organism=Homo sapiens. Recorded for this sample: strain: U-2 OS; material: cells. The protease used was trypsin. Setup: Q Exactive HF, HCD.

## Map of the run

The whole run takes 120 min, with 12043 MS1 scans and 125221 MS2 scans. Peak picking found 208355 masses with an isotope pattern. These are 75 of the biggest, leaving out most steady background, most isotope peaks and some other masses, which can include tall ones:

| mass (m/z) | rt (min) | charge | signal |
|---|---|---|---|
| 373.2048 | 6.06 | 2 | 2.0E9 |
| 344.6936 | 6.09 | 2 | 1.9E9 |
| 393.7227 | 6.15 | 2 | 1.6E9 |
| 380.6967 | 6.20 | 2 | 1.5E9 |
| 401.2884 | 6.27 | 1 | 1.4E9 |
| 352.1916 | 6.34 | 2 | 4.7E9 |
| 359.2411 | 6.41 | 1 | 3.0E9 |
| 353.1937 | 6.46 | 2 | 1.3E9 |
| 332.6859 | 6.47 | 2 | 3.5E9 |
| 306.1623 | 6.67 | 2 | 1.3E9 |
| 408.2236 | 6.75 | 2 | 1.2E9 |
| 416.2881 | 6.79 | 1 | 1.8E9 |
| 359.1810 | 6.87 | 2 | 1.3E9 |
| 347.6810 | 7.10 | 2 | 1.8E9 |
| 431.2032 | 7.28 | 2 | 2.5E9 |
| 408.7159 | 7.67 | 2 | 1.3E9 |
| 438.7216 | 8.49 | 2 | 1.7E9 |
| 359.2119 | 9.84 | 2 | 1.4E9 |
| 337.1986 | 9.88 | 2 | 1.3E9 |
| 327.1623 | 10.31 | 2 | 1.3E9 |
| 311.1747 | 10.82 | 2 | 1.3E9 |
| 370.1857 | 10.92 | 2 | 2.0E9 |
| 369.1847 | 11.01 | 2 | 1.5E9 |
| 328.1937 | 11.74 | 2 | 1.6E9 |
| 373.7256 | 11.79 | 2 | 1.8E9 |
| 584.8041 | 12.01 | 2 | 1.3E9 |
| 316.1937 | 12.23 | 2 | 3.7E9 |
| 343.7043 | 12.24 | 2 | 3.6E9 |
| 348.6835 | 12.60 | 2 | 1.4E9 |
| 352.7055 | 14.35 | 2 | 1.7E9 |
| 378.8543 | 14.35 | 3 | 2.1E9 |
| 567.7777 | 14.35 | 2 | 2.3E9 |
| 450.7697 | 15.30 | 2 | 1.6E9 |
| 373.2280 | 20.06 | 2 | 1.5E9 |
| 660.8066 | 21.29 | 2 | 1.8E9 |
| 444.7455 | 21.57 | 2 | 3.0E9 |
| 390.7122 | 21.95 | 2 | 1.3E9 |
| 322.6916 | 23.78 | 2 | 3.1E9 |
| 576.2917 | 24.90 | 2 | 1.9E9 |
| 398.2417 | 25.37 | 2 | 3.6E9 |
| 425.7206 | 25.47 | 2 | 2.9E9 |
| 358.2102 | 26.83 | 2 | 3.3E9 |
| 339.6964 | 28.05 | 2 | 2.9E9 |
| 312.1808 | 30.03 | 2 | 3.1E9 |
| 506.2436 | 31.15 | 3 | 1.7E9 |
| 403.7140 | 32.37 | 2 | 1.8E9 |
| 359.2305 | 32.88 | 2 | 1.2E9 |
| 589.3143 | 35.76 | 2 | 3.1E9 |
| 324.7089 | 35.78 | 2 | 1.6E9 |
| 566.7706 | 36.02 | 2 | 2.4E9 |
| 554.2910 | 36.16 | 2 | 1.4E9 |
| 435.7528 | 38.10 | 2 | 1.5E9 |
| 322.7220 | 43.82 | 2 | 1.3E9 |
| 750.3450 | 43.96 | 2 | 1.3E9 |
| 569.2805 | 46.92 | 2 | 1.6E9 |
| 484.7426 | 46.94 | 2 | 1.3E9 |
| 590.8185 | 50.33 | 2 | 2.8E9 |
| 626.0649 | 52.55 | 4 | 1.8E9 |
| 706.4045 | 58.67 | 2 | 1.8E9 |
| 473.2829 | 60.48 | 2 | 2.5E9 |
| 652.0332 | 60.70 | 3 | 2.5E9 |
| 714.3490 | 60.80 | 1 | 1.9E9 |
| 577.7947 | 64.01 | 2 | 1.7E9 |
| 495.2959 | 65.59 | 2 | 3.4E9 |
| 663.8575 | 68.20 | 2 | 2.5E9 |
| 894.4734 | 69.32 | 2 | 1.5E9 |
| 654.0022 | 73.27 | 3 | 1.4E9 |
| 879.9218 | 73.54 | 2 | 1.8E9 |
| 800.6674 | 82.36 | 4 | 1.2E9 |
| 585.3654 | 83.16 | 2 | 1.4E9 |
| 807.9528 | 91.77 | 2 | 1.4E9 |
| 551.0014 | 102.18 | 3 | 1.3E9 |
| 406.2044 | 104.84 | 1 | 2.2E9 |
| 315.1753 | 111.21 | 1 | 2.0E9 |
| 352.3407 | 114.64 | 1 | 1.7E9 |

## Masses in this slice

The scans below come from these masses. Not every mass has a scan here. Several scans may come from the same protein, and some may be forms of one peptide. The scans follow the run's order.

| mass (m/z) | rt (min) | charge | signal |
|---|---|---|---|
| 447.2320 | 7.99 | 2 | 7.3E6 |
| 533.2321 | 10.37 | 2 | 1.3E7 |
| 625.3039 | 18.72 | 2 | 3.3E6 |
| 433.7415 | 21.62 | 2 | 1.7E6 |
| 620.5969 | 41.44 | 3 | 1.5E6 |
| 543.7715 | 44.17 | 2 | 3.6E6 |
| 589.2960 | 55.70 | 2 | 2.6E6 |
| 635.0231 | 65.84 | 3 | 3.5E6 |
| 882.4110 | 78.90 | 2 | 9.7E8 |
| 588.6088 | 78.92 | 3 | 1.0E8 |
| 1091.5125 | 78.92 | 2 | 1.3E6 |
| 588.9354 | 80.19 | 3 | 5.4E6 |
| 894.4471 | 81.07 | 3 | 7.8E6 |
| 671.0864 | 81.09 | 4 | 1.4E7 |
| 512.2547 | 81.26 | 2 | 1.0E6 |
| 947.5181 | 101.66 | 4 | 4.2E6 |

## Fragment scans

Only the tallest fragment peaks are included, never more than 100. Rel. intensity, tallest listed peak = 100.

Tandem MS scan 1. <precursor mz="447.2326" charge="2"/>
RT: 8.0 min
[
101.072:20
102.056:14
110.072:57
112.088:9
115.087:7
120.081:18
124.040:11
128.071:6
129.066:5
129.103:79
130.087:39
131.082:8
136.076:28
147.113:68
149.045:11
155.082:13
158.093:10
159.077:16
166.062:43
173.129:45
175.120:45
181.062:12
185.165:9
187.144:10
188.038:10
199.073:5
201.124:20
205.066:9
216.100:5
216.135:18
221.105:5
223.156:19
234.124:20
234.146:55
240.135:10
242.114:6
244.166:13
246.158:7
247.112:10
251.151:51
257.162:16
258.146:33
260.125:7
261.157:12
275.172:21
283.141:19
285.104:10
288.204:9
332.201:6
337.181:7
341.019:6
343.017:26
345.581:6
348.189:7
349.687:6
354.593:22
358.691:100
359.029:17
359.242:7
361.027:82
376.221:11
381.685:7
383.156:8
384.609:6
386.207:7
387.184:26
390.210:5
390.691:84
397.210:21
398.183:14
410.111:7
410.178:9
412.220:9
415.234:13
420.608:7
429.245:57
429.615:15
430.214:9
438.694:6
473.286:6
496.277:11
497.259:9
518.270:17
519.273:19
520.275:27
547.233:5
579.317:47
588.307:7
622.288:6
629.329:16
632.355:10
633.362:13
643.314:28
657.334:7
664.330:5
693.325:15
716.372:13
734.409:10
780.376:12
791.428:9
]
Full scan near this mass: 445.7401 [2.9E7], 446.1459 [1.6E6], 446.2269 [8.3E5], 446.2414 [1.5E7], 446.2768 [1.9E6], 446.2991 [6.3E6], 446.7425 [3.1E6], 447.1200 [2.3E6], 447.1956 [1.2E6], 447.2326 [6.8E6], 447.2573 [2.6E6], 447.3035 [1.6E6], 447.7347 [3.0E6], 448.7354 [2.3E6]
Assignments:
y1 +K: 147.113
y2 +S: 234.146
y3 +Y: 397.210
y4 +V: 496.277
y5 +M[Oxidation]: 643.314
y6 +H: 780.376
y6^2: 390.691
b2 +IH: 251.151
b3 +M[Oxidation]: 398.183
b4 +V: 497.259
y1-18: 129.103
y1-17: 130.087
y2-18: 216.135
y5-64: 579.317
y6-64: 716.372
y6-64^2: 358.691
y6-18^2: 381.685
a2: 223.156
precursor-64^2: 415.234
internal M[Oxidation]VY: 410.178
internal HM[Oxidation]VY: 547.233
Imm-H: 110.072
Imm-Y: 136.076
ID: IHM[Oxidation]VYSK 99%
Source protein: U1 small nuclear ribonucleoprotein 70 kDa (SNRNP70, P08621)

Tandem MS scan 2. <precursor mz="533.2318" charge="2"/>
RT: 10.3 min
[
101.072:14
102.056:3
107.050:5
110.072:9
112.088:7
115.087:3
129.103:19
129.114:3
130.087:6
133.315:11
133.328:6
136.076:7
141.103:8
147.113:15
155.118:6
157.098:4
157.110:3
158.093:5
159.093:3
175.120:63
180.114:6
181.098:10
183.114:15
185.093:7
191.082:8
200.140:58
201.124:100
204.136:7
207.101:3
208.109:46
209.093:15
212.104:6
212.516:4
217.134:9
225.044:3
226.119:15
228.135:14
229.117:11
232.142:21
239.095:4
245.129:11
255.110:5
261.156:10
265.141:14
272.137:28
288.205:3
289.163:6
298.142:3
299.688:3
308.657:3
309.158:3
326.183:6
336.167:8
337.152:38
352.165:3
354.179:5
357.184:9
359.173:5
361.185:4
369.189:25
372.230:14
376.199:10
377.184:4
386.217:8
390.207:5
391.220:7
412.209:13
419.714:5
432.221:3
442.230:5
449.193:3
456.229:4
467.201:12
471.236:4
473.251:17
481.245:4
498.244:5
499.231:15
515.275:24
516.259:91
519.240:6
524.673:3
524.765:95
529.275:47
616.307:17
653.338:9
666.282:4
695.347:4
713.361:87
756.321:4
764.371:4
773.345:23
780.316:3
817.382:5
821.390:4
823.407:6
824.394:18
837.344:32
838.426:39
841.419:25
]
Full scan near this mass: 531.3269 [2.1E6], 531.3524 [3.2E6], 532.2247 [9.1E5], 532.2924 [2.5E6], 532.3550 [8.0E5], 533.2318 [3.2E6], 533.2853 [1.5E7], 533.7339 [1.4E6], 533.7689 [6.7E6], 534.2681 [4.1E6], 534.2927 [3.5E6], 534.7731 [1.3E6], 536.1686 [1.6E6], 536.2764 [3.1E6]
Assignments:
y1 +K: 147.113
y2 +N: 261.156
y4 +EE: 519.240
y5 +M[Oxidation]: 666.282
y6 +N: 780.316
y7 +G: 837.344
b2 +DL: 229.117
y1-18: 129.103
y1-17: 130.087
y7-64: 773.345
y8-17^2: 467.201
a2: 201.124
Imm-E: 102.056
ID: DLGNM[Oxidation]EENK 90%
Source protein: CD166 antigen (ALCAM, Q13740)

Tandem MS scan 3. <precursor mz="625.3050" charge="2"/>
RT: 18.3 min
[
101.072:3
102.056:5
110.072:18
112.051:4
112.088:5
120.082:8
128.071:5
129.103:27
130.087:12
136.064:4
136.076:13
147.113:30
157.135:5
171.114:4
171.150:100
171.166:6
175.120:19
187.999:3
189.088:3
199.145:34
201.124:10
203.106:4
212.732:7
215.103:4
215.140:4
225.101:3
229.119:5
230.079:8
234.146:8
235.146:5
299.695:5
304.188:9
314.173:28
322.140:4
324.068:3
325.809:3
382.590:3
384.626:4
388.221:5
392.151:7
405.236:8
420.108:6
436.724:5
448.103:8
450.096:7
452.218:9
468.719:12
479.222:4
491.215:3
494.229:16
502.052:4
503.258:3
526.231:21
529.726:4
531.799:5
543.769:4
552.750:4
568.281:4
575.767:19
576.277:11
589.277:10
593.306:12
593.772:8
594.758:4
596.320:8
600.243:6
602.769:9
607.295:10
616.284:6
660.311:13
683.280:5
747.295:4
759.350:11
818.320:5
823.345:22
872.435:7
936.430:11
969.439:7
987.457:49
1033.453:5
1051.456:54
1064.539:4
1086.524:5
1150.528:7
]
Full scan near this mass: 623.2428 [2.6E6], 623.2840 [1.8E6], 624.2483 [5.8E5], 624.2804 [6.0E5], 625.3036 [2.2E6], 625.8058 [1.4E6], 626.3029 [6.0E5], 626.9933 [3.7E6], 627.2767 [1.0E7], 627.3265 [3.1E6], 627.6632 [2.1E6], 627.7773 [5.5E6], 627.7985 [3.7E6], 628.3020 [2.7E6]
Assignments:
y1 +K: 147.113
y2 +S: 234.146
y4 +M[Oxidation]A: 452.218
y5 +H: 589.277
y6 +A: 660.311
y7 +M[Dioxidation]: 823.345
y8 +L: 936.430
y8^2: 468.719
y9 +D: 1051.456
y9^2: 526.231
y10 +V: 1150.528
y10^2: 575.767
b2 +VV: 199.145
b3 +D: 314.173
y1-18: 129.103
y1-17: 130.087
y4-64: 388.221
y6-64: 596.320
y7-64: 759.350
y8-64: 872.435
y9-64: 987.457
y9-18: 1033.453
y10-64: 1086.524
y10-64^2: 543.769
a2: 171.150
precursor-64^2: 593.306
internal DL-28: 201.124
internal VD: 215.103
internal DL: 229.119
internal DLM[Dioxidation]: 392.151
internal VDLM[Dioxidation]: 491.215
Imm-H: 110.072
ID: VVDLM[Dioxidation]AHM[Oxidation]ASK 90%
Source protein: Glyceraldehyde-3-phosphate dehydrogenase (GAPDH, P04406)

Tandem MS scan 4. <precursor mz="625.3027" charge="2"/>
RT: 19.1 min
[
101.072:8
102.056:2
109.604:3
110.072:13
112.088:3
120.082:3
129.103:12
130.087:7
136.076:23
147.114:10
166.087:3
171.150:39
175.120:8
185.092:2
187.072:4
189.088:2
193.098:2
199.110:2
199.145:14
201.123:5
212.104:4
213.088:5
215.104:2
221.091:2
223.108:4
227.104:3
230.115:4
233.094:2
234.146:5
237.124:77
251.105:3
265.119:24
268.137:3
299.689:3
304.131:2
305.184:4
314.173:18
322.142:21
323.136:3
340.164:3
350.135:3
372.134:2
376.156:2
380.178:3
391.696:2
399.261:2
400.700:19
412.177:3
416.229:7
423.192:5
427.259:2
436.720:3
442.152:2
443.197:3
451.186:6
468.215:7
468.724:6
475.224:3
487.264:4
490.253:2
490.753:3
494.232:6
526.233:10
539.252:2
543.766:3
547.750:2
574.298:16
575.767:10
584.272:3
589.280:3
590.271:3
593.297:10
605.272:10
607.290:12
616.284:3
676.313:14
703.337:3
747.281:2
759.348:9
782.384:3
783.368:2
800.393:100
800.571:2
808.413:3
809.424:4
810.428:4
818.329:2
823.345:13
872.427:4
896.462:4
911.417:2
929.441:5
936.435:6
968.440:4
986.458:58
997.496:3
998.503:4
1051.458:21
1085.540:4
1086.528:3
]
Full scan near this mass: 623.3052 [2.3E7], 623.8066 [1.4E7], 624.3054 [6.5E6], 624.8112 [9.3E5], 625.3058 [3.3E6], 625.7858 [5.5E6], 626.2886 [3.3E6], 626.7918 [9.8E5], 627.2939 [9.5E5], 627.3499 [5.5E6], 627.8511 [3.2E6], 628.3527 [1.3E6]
Same precursor as scan 3. A modification may sit on another residue here, which would move the fragments between the two sites. Shared peaks include scan 3's y1, y2, y7, y8, y8^2, y9, y9^2 and y10^2.
Assignments:
y1 +K: 147.114
y2 +S: 234.146
y3 +A: 305.184
y4 +M[Dioxidation]: 468.215
y5 +H: 605.272
y6 +A: 676.313
y7 +M[Oxidation]: 823.345
y7^2: 412.177
y8 +L: 936.435
y8^2: 468.724
y9 +D: 1051.458
y9^2: 526.233
y10^2 +V: 575.767
b2 +VV: 199.145
b3 +D: 314.173
b4 +L: 427.259
b5 +M[Oxidation]: 574.298
b7 +AH: 782.384
b7^2: 391.696
y1-18: 129.103
y1-17: 130.087
y4-17: 451.186
y7-64: 759.348
y7-64^2: 380.178
y8-64^2: 436.720
y9-64^2: 494.232
y10-64: 1086.528
y10-64^2: 543.766
a2: 171.150
a4: 399.261
internal AHM[Dioxidation]: 372.134
internal DLM[Oxidation]: 376.156
internal VDLM[Oxidation]: 475.224
Imm-H: 110.072
ID: VVDLM[Oxidation]AHM[Dioxidation]ASK 90%
Source protein: Glyceraldehyde-3-phosphate dehydrogenase (GAPDH, P04406)

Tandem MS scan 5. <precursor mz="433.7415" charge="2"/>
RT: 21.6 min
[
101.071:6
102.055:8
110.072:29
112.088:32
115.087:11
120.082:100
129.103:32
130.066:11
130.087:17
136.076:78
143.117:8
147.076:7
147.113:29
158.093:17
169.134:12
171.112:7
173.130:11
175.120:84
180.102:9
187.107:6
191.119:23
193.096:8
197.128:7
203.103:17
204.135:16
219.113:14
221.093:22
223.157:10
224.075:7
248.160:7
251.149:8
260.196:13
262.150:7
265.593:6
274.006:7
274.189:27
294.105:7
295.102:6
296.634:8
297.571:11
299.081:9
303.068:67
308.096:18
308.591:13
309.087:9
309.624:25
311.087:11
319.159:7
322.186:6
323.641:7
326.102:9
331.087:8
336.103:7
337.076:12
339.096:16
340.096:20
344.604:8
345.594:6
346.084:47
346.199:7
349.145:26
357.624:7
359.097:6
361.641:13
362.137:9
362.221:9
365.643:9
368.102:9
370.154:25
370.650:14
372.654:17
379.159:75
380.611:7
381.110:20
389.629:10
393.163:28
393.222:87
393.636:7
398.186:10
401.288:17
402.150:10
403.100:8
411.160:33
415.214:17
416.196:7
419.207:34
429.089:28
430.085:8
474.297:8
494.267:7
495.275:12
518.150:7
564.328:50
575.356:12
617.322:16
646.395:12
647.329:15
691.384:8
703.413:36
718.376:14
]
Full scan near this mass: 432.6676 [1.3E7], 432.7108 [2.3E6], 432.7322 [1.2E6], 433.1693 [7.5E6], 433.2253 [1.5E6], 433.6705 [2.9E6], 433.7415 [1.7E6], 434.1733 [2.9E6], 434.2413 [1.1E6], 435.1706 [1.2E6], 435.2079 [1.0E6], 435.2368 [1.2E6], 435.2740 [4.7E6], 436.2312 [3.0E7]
Assignments:
y1 +R: 175.120
y2 +V: 274.189
y5 +TTV: 575.356
y6 +A: 646.395
y7 +G: 703.413
b2 +YG: 221.093
y1-17: 158.093
a2: 193.096
Imm-R-17: 112.088
Imm-Y: 136.076
ID: YGATTVVR 99%
Source protein: Protein tyrosine phosphatase type IVA 3 (PTP4A3, O75365)

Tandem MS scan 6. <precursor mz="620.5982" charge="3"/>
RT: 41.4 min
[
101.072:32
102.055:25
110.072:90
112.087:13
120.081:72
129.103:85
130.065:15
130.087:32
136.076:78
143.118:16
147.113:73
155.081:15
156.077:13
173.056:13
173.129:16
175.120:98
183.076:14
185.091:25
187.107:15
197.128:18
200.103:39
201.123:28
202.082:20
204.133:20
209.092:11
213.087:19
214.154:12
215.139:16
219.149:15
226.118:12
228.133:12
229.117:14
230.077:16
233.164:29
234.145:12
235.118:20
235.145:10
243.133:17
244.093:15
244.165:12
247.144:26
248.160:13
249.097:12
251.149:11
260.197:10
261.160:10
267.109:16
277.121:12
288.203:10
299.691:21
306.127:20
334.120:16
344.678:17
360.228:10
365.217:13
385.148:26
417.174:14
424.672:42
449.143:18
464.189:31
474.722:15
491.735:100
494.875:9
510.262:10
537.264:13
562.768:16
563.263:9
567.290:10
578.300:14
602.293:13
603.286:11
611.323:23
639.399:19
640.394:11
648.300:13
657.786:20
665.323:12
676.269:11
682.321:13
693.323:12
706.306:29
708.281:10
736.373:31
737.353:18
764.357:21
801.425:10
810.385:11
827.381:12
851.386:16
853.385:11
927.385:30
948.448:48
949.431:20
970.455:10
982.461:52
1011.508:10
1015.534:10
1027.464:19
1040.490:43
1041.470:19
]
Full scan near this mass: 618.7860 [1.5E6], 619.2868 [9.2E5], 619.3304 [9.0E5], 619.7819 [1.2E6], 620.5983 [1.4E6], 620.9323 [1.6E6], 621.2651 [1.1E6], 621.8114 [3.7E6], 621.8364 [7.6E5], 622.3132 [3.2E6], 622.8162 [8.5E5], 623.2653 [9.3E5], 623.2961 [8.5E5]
Assignments:
y1 +K: 147.113
y3 +AF: 365.217
y5 +GD: 537.264
y6 +Q: 665.323
y8 +N[Deamidated]A: 851.386
y9 +P: 948.448
y9^2: 474.722
y12^2 +HND: 657.786
y13^2 +P: 706.306
b2 +M[Oxidation]W: 334.120
b3 +D: 449.143
y1-18: 129.103
y1-17: 130.087
y6-17: 648.300
b3-64: 385.148
a2: 306.127
internal GDA: 244.093
internal DPHN: 464.189
internal PHNDPN[Deamidated]: 676.269
Imm-Q: 101.072
Imm-H: 110.072
Imm-F: 120.081
ID: M[Oxidation]WDPHNDPN[Deamidated]AQGDAFK 70%; alternatively MW[Oxidation]DPHNDPN[Deamidated]AQGDAFK 15%
The peaks do not settle the modification site.
Source protein: U1 small nuclear ribonucleoprotein 70 kDa (SNRNP70, P08621)

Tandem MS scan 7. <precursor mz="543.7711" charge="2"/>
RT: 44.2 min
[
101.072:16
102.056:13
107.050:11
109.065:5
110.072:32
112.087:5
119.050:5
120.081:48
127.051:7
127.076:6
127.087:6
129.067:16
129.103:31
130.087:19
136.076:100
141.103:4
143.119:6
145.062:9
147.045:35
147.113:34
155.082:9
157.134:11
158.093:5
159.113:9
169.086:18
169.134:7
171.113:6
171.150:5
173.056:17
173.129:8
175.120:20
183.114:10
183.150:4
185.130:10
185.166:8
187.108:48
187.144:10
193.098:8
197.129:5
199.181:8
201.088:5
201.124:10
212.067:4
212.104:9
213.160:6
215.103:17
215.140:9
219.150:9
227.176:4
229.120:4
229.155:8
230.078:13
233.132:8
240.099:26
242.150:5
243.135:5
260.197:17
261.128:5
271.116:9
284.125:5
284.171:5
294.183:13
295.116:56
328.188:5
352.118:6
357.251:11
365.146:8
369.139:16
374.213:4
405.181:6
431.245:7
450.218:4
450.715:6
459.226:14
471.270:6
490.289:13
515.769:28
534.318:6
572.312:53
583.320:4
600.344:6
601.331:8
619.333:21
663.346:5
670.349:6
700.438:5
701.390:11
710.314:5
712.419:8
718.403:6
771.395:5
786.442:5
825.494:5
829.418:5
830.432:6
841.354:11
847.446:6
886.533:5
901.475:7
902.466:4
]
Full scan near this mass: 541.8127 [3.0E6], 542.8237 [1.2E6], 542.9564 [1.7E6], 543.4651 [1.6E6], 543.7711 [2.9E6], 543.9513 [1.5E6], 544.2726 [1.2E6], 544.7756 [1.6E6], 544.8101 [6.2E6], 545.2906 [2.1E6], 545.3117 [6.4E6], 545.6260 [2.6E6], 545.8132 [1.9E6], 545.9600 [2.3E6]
Assignments:
y1 +K: 147.113
y2 +L: 260.197
y4 +TE: 490.289
y5 +E: 619.333
y6 +V: 718.403
y7 +E: 847.446
b2 +[Gln->pyro-Glu]-QQ: 240.099
b3 +E: 369.139
y1-18: 129.103
y1-17: 130.087
b3-17: 352.118
a2: 212.104
Imm-Q: 101.072
Imm-E: 102.056
ID: [Gln->pyro-Glu]-QQEVETELK 99%
Source protein: U1 small nuclear ribonucleoprotein 70 kDa (SNRNP70, P08621)

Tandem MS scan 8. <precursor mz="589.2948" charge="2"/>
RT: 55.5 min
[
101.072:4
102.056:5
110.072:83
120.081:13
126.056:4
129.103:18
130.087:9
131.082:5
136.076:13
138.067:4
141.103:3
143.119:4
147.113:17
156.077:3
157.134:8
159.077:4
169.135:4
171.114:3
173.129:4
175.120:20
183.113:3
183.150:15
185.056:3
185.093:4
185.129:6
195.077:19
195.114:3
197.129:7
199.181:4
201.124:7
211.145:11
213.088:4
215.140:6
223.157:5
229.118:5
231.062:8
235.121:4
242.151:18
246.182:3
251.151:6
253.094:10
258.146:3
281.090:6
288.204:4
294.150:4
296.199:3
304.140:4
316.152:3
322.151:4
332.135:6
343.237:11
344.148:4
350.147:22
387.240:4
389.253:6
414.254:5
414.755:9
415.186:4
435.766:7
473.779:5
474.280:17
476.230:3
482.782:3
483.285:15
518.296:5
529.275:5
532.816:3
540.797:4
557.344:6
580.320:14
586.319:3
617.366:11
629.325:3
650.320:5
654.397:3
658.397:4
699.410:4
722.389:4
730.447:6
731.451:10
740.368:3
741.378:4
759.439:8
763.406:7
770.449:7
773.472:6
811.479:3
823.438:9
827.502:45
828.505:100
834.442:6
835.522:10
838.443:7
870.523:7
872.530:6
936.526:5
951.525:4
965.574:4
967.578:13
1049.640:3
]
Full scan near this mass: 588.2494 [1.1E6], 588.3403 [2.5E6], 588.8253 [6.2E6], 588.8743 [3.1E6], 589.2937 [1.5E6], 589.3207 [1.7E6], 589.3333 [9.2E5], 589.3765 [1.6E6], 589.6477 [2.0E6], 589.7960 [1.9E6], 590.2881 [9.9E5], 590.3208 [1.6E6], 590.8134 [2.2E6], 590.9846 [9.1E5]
Assignments:
y1 +K: 147.113
y2 +M[Oxidation]: 294.150
y5 +NEL: 650.320
y6 +I: 763.406
y7 +A: 834.442
b2 +N[Deamidated]D: 231.062
b3 +I: 344.148
b4 +A: 415.186
y1-18: 129.103
y1-17: 130.087
y3-64: 343.237
y5-64: 586.319
y6-64: 699.410
y7-64: 770.449
a3: 316.152
Imm-E: 102.056
ID: N[Deamidated]DIAINELM[Oxidation]K 75%; alternatively other 25%
Source protein: 26S proteasome non-ATPase regulatory subunit 7 (PSMD7, P51665), if the peptide is right

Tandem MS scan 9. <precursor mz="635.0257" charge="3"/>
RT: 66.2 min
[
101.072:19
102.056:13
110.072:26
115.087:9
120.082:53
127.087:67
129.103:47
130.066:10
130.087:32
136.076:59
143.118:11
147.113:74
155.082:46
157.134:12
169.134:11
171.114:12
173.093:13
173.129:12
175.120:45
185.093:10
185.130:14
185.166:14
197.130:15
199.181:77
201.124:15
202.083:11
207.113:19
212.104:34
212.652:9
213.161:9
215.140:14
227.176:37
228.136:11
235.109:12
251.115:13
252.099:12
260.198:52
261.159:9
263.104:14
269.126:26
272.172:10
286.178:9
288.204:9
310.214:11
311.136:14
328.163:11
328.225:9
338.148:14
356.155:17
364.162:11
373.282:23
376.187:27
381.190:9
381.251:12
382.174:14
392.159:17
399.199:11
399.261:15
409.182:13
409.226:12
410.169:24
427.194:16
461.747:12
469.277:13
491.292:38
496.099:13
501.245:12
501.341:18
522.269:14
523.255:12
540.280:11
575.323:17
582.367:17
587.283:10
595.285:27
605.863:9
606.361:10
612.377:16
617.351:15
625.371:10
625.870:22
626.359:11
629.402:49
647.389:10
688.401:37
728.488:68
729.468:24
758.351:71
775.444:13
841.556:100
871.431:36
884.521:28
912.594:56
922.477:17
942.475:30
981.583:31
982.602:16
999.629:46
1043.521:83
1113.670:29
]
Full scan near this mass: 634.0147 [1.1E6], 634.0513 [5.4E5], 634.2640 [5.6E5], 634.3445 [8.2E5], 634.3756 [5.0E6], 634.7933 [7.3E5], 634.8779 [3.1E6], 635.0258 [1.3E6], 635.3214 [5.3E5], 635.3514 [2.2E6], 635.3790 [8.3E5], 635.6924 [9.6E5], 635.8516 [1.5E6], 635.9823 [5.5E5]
Assignments:
y1 +R: 175.120
y5: 575.323
y6 +I: 688.401
y8 +PV: 884.521
y9 +P: 981.583
y9^2: 491.292
b2 +SP: 185.093
b6: 647.389
b7 +Q: 775.444
b8 +M[Oxidation]: 922.477
b8^2: 461.747
Imm-Q: 101.072
Imm-E: 102.056
Imm-H: 110.072
ID: SPLHLVQM[Oxidation]PPVIVETAR 90%
Source protein: Phosphatidylinositol 4-kinase type 2-alpha (PI4K2A, Q9BTU6)
Probably co-isolated: GPNSALVQQLIK/2 at m/z 634.38, with y1 147.113, b2 155.082, y2 260.198, b3 269.126, b4 356.155, y3 373.282, b5 427.194, y4 501.341, b6 540.280, y5 629.402, y7 841.556, y8 912.594, y9 999.629, y10 1113.670

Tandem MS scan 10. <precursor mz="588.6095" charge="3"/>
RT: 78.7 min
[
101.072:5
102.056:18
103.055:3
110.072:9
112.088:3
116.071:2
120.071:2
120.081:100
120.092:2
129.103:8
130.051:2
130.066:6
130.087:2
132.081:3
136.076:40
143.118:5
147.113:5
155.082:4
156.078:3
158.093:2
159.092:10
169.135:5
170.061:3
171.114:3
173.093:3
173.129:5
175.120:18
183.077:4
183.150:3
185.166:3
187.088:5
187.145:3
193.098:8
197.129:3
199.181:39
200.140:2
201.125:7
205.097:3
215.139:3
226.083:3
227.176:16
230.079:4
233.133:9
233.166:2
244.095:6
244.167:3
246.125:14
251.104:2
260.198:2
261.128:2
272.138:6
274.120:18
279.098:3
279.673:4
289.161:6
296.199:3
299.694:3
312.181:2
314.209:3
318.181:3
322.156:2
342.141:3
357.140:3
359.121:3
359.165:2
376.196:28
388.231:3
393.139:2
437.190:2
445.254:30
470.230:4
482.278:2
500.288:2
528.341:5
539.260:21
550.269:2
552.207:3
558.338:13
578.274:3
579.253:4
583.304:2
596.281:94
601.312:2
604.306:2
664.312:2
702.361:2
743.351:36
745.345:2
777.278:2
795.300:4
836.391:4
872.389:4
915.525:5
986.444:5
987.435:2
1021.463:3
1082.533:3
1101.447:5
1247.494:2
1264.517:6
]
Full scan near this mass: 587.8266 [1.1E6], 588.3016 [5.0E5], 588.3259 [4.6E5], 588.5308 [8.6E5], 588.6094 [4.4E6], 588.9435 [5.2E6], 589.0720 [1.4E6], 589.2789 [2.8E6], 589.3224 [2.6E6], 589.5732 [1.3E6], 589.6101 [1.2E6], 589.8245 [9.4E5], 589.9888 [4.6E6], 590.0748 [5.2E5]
Assignments:
y1 +R: 175.120
y2 +N: 289.161
y3 +S: 376.196
y4 +Y: 539.260
y5 +G: 596.281
y6 +F: 743.351
y7 +E: 872.389
y8 +N: 986.444
y10 +YD: 1264.517
b2 +LI: 227.176
b3 +S: 314.209
b4 +W: 500.288
b8: 1021.463
y1-17: 158.093
y2-17: 272.138
y3-17: 359.165
y4-18^2: 261.128
y5-18: 578.274
y5-17: 579.253
y10-17: 1247.494
b3-18: 296.199
b4-18: 482.278
a2: 199.181
internal IS-28: 173.129
internal IS: 201.125
internal FG: 205.097
internal NE-18: 226.083
internal DN: 230.079
internal NE: 244.095
internal SW-28: 246.125
internal YS: 251.104
internal SW: 274.120
internal YD: 279.098
internal DNE: 359.121
internal YDN: 393.139
internal ISWY: 550.269
internal SWYD: 552.207
Imm-E: 102.056
Imm-R-17: 112.088
Imm-F: 120.081
Imm-Y: 136.076
Imm-W: 159.092
ID: LISWYDNEFGYSNR 99%
Source protein: Glyceraldehyde-3-phosphate dehydrogenase (GAPDH, P04406)

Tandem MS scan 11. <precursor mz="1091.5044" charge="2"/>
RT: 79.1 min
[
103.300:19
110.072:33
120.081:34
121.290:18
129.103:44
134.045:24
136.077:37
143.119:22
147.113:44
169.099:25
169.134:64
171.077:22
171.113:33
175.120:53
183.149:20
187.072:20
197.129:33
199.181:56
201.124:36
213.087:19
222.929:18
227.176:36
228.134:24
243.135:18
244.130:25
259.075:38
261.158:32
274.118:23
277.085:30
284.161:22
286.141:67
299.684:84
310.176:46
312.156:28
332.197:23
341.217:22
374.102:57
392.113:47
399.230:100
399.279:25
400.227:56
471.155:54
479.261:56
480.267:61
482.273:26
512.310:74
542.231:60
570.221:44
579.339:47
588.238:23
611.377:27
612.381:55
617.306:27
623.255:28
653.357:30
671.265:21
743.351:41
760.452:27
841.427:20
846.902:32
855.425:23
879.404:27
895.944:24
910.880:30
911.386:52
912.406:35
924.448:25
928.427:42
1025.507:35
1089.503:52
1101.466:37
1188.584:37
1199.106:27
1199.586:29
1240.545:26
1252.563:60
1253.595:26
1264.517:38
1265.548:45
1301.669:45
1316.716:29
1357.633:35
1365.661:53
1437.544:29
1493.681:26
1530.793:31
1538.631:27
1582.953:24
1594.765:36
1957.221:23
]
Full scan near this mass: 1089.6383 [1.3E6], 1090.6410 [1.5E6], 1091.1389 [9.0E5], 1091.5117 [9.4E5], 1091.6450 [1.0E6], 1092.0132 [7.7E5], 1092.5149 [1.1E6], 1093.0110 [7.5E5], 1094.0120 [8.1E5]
Assignments:
y1 +K: 147.113
y2 +Y: 310.176
y5 +TLE: 653.357
y7 +TS: 841.427
y9 +TM[Oxidation]: 1089.503
y10 +Y: 1252.563
y11 +L: 1365.661
y13 +TQ: 1594.765
y15^2 +PV: 895.944
b2 +EM[Oxidation]: 277.085
b3 +D: 392.113
b5 +PV: 588.238
y1-18: 129.103
y9-64: 1025.507
y10-64: 1188.584
y11-64: 1301.669
b2-64: 213.087
b2-18: 259.075
b3-18: 374.102
b4-18: 471.155
b5-18: 570.221
b6-18: 671.265
b8-18: 912.406
internal DPV: 312.156
Imm-Y: 136.077
ID: EM[Oxidation]DPVTQLYTM[Oxidation]TSTLEYK 99%
Source protein: CD166 antigen (ALCAM, Q13740)

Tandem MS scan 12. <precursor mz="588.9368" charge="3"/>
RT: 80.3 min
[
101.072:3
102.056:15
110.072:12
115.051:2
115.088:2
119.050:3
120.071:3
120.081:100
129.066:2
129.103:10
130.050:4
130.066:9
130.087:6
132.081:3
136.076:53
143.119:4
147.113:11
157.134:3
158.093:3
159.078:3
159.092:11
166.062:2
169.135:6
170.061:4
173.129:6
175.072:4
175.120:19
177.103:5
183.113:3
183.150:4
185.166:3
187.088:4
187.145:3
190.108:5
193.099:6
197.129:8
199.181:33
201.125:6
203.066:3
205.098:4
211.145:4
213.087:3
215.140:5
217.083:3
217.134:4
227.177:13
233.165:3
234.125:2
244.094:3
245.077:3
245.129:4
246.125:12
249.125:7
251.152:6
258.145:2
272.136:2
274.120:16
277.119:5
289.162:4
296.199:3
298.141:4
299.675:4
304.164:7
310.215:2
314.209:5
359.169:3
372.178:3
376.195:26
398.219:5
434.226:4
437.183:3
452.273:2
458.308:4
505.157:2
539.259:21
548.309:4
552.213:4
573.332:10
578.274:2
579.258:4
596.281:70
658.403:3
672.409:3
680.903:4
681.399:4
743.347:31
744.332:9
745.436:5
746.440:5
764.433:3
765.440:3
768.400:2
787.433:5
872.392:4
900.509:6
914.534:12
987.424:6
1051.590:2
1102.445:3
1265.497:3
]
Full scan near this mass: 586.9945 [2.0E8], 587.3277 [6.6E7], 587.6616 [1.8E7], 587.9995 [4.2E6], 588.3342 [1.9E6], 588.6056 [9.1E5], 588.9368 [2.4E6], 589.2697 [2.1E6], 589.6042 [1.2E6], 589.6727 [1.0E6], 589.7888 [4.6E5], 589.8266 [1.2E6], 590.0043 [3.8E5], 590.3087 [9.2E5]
Relative to scan 10, this peptide measures about 0.98 Da heavier. Shared peaks include that scan's b3, y1, y2, y3, y4, y5, y6 and y7. Shifted by that mass: that scan's y8 to 987.424, y10 to 1265.497.
Assignments:
y1 +R: 175.120
y2 +N: 289.162
y3 +S: 376.195
y4 +Y: 539.259
y5 +G: 596.281
y6 +F: 743.347
y6^2: 372.178
y7 +E: 872.392
y8 +N[Deamidated]: 987.424
y9 +D: 1102.445
y10 +Y: 1265.497
b2 +LI: 227.177
b3 +S: 314.209
y1-17: 158.093
y2-17: 272.136
y3-17: 359.169
y5-18: 578.274
y5-17: 579.258
b3-18: 296.199
a2: 199.181
internal IS-28: 173.129
internal FG-28: 177.103
internal IS-18: 183.113
internal IS: 201.125
internal FG: 205.098
internal N[Deamidated]E-28: 217.083
internal N[Deamidated]E: 245.077
internal SW-28: 246.125
internal EF-28: 249.125
internal SW: 274.120
internal EF: 277.119
internal SWY: 437.183
internal SWYD: 552.213
Imm-E: 102.056
Imm-F: 120.081
Imm-Y: 136.076
Imm-W: 159.092
ID: LISWYDN[Deamidated]EFGYSNR 99%
Source protein: Glyceraldehyde-3-phosphate dehydrogenase (GAPDH, P04406)

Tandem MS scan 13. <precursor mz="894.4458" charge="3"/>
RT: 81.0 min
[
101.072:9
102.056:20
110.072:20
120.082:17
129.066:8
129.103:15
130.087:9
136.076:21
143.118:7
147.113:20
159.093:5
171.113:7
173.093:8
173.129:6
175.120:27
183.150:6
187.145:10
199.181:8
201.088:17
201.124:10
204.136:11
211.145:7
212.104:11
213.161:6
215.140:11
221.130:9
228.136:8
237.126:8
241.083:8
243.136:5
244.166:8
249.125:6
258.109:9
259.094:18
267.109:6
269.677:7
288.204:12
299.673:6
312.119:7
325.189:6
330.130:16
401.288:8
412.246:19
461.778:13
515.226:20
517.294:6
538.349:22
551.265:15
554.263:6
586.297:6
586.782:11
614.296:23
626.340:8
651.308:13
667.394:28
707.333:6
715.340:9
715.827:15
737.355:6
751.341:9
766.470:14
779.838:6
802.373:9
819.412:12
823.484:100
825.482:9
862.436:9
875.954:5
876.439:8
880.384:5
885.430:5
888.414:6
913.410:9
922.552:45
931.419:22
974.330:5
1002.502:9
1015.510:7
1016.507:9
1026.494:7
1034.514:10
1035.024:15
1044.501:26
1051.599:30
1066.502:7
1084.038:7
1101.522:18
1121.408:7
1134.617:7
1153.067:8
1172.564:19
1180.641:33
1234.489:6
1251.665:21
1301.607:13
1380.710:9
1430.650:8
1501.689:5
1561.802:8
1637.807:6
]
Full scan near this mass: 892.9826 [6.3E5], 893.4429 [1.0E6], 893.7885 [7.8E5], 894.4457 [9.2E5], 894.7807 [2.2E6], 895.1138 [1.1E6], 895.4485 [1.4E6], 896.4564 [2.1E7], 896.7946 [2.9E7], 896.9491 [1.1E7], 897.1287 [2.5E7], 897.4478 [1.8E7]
Assignments:
y1 +R: 175.120
y2 +L: 288.204
y3 +L: 401.288
y4 +H: 538.349
y4^2: 269.677
y5 +E: 667.394
y6 +V: 766.470
y7 +G: 823.484
y7^2: 412.246
y8 +V: 922.552
y8^2: 461.778
y9 +E: 1051.599
y10 +E: 1180.641
y11 +A: 1251.665
y11^2: 626.340
y12 +E: 1380.710
y15 +GAE: 1637.807
y15^2: 819.412
y16^2 +I: 875.954
y19^2 +TSE: 1034.514
y20^2 +V: 1084.038
b2 +TF: 249.125
b4 +EH: 515.226
b5 +V: 614.296
b6 +T: 715.340
b7 +S: 802.373
b8 +E: 931.419
b9 +I: 1044.501
b10 +G: 1101.522
b10^2: 551.265
b11 +A: 1172.564
b11^2: 586.782
b12 +E: 1301.607
b12^2: 651.308
b13 +E: 1430.650
b13^2: 715.827
b14 +A: 1501.689
b14^2: 751.341
b16^2 +EE: 880.384
y5-18^2: 325.189
y9-18^2: 517.294
b8-18: 913.410
b9-18: 1026.494
a2: 221.130
a5: 586.297
a9: 1016.507
internal GA-28: 101.072
internal GA: 129.066
internal IG-28: 143.118
internal IG: 171.113
internal AE-28: 173.093
internal VT-28: 173.129
internal AE: 201.088
internal VT: 201.124
internal EI-28: 215.140
internal EE-18: 241.083
internal EI: 243.136
internal GAE: 258.109
internal EE: 259.094
internal EH: 267.109
internal AEE-18: 312.119
internal AEE: 330.130
Imm-E: 102.056
Imm-H: 110.072
Imm-F: 120.082
y19^2 M+1: 1035.024
ID: TFEHVTSEIGAEEAEEVGVEHLLR 99%
Source protein: 26S proteasome non-ATPase regulatory subunit 7 (PSMD7, P51665)

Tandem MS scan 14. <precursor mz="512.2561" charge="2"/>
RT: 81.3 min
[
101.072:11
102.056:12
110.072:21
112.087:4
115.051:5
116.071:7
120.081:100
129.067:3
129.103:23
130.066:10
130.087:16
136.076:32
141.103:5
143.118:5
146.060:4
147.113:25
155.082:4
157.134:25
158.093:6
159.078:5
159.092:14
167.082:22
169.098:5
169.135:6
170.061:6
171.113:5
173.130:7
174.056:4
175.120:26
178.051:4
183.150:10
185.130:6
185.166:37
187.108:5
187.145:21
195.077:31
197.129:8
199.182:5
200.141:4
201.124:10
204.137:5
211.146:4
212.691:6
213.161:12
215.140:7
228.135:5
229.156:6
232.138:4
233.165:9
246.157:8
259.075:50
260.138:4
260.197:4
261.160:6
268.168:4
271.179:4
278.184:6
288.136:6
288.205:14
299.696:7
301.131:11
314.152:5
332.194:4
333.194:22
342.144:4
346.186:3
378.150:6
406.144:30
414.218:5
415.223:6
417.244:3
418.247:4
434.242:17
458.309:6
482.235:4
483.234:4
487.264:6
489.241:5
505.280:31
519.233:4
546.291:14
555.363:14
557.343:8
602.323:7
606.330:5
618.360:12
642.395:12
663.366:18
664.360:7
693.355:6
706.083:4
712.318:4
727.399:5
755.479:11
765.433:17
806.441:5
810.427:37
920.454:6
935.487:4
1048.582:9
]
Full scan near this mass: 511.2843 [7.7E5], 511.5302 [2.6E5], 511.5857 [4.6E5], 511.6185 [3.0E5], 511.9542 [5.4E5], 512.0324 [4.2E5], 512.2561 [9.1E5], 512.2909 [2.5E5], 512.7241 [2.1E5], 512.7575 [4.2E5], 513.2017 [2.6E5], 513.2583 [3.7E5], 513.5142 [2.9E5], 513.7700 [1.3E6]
Assignments:
y1 +K: 147.113
y2 +W: 333.194
y3 +T: 434.242
y4 +A: 505.280
y5 +L: 618.360
y6 +F: 765.433
b2 +[Gln->pyro-Glu]-QM[Oxidation]: 259.075
b3 +F: 406.144
b4 +L: 519.233
y1-18: 129.103
y1-17: 130.087
y4-18: 487.264
b2-64: 195.077
b3-64: 342.144
a3: 378.150
Imm-Q: 101.072
Imm-F: 120.081
Imm-W: 159.092
ID: [Gln->pyro-Glu]-QM[Oxidation]FLATWK 99%
Source protein: AP-1 complex subunit beta-1 (AP1B1, Q10567)

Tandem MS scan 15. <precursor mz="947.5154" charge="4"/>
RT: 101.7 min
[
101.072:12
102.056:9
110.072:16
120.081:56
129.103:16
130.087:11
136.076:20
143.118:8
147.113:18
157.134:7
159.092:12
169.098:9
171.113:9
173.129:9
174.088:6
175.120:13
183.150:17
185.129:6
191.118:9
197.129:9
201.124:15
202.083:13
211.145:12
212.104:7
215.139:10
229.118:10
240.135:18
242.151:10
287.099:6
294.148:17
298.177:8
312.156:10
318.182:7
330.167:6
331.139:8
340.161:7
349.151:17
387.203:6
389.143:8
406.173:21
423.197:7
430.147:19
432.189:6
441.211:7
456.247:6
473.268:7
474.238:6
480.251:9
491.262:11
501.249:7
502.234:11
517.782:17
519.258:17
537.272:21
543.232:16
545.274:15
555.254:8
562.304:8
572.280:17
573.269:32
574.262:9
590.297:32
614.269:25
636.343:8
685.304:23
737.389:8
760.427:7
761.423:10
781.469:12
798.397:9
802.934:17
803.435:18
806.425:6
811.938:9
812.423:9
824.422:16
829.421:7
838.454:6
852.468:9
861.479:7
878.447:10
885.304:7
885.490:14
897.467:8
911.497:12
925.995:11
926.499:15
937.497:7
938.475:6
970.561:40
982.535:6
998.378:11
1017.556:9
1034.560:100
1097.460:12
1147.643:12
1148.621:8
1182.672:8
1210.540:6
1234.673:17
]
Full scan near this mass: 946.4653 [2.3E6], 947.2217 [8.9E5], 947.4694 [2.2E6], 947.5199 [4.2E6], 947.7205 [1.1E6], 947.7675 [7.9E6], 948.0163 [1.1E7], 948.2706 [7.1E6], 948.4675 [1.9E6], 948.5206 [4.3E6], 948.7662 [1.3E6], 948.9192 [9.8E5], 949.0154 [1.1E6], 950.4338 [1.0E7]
Assignments:
y1 +K: 147.113
y2 +M[Oxidation]: 294.148
y4 +SV: 480.251
y5 +G: 537.272
y6 +V: 636.343
y7 +T: 737.389
y8 +S: 824.422
y9 +L: 937.497
y10 +P: 1034.560
y10^2: 517.782
y11 +L: 1147.643
y12 +S: 1234.673
b2 +NS: 202.083
b3 +F: 349.151
b4 +G: 406.173
b5 +L: 519.258
b6 +A: 590.297
b9 +PAA: 829.421
y1-18: 129.103
y1-17: 130.087
y8-64: 760.427
y10-64: 970.561
y22-17^2: 1148.621
b3-18: 331.139
b4-17: 389.143
b5-18: 501.249
b5-17: 502.234
b6-18: 572.280
b6-17: 573.269
b19-18^2: 925.995
b19-17^2: 926.499
a2: 174.088
a5: 491.262
a6: 562.304
internal GL-28: 143.118
internal LA-28: 157.134
internal AP: 169.098
internal GL: 171.113
internal LS-28: 173.129
internal PL-28: 183.150
internal LA: 185.129
internal LS: 201.124
internal PL: 211.145
internal PN: 212.104
internal VE: 229.118
internal APA: 240.135
internal LQ: 242.151
internal PLS: 298.177
internal TVE-18: 312.156
internal FGL: 318.182
internal TVE: 330.167
internal PNQ: 340.161
internal PNQT: 441.211
Imm-Q: 101.072
Imm-E: 102.056
Imm-H: 110.072
Imm-F: 120.081
ID: NSFGLAPAAPLQVHAPLSPNQTVEISLPLSTVGSVM[Oxidation]K 90%
Source protein: AP-1 complex subunit beta-1 (AP1B1, Q10567)

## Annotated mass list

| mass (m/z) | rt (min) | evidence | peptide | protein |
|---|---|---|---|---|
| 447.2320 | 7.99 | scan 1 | IHM[Oxidation]VYSK | SNRNP70 |
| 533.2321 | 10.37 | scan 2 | DLGNM[Oxidation]EENK | ALCAM |
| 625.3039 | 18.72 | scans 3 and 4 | VVDLM[Dioxidation]AHM[Oxidation]ASK | GAPDH |
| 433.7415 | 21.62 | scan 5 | YGATTVVR | PTP4A3 |
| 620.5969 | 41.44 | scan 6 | M[Oxidation]WDPHNDPN[Deamidated]AQGDAFK (site uncertain) | SNRNP70 |
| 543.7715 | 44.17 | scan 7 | [Gln->pyro-Glu]-QQEVETELK | SNRNP70 |
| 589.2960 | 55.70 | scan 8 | N[Deamidated]DIAINELM[Oxidation]K (uncertain) | PSMD7, if the peptide is right |
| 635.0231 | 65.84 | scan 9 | SPLHLVQM[Oxidation]PPVIVETAR | PI4K2A |
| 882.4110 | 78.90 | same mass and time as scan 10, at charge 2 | LISWYDNEFGYSNR | GAPDH |
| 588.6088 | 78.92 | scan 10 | LISWYDNEFGYSNR | GAPDH |
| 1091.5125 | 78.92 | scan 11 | EM[Oxidation]DPVTQLYTM[Oxidation]TSTLEYK | ALCAM |
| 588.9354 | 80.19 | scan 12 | LISWYDN[Deamidated]EFGYSNR | GAPDH |
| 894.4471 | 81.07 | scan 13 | TFEHVTSEIGAEEAEEVGVEHLLR | PSMD7 |
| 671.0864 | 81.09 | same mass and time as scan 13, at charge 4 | TFEHVTSEIGAEEAEEVGVEHLLR | PSMD7 |
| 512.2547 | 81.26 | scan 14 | [Gln->pyro-Glu]-QM[Oxidation]FLATWK | AP1B1 |
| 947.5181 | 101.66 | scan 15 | NSFGLAPAAPLQVHAPLSPNQTVEISLPLSTVGSVM[Oxidation]K | AP1B1 |

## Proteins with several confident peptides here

- Scans 1, 6 and 7: 3 peptides of U1 small nuclear ribonucleoprotein 70 kDa (SNRNP70, P08621). These scans cover residues 79-103 and 132-138 of its 437 residues.
- Scans 2 and 11: 2 peptides of CD166 antigen (ALCAM, Q13740). These scans cover residues 191-208 and 564-572 of its 583 residues.
- Scans 3, 4, 10 and 12: 2 peptides of Glyceraldehyde-3-phosphate dehydrogenase (GAPDH, P04406). These scans cover residues 310-334 of its 335 residues.
- Scans 14 and 15: 2 peptides of AP-1 complex subunit beta-1 (AP1B1, Q10567). These scans cover residues 769-805 and 844-851 of its 949 residues.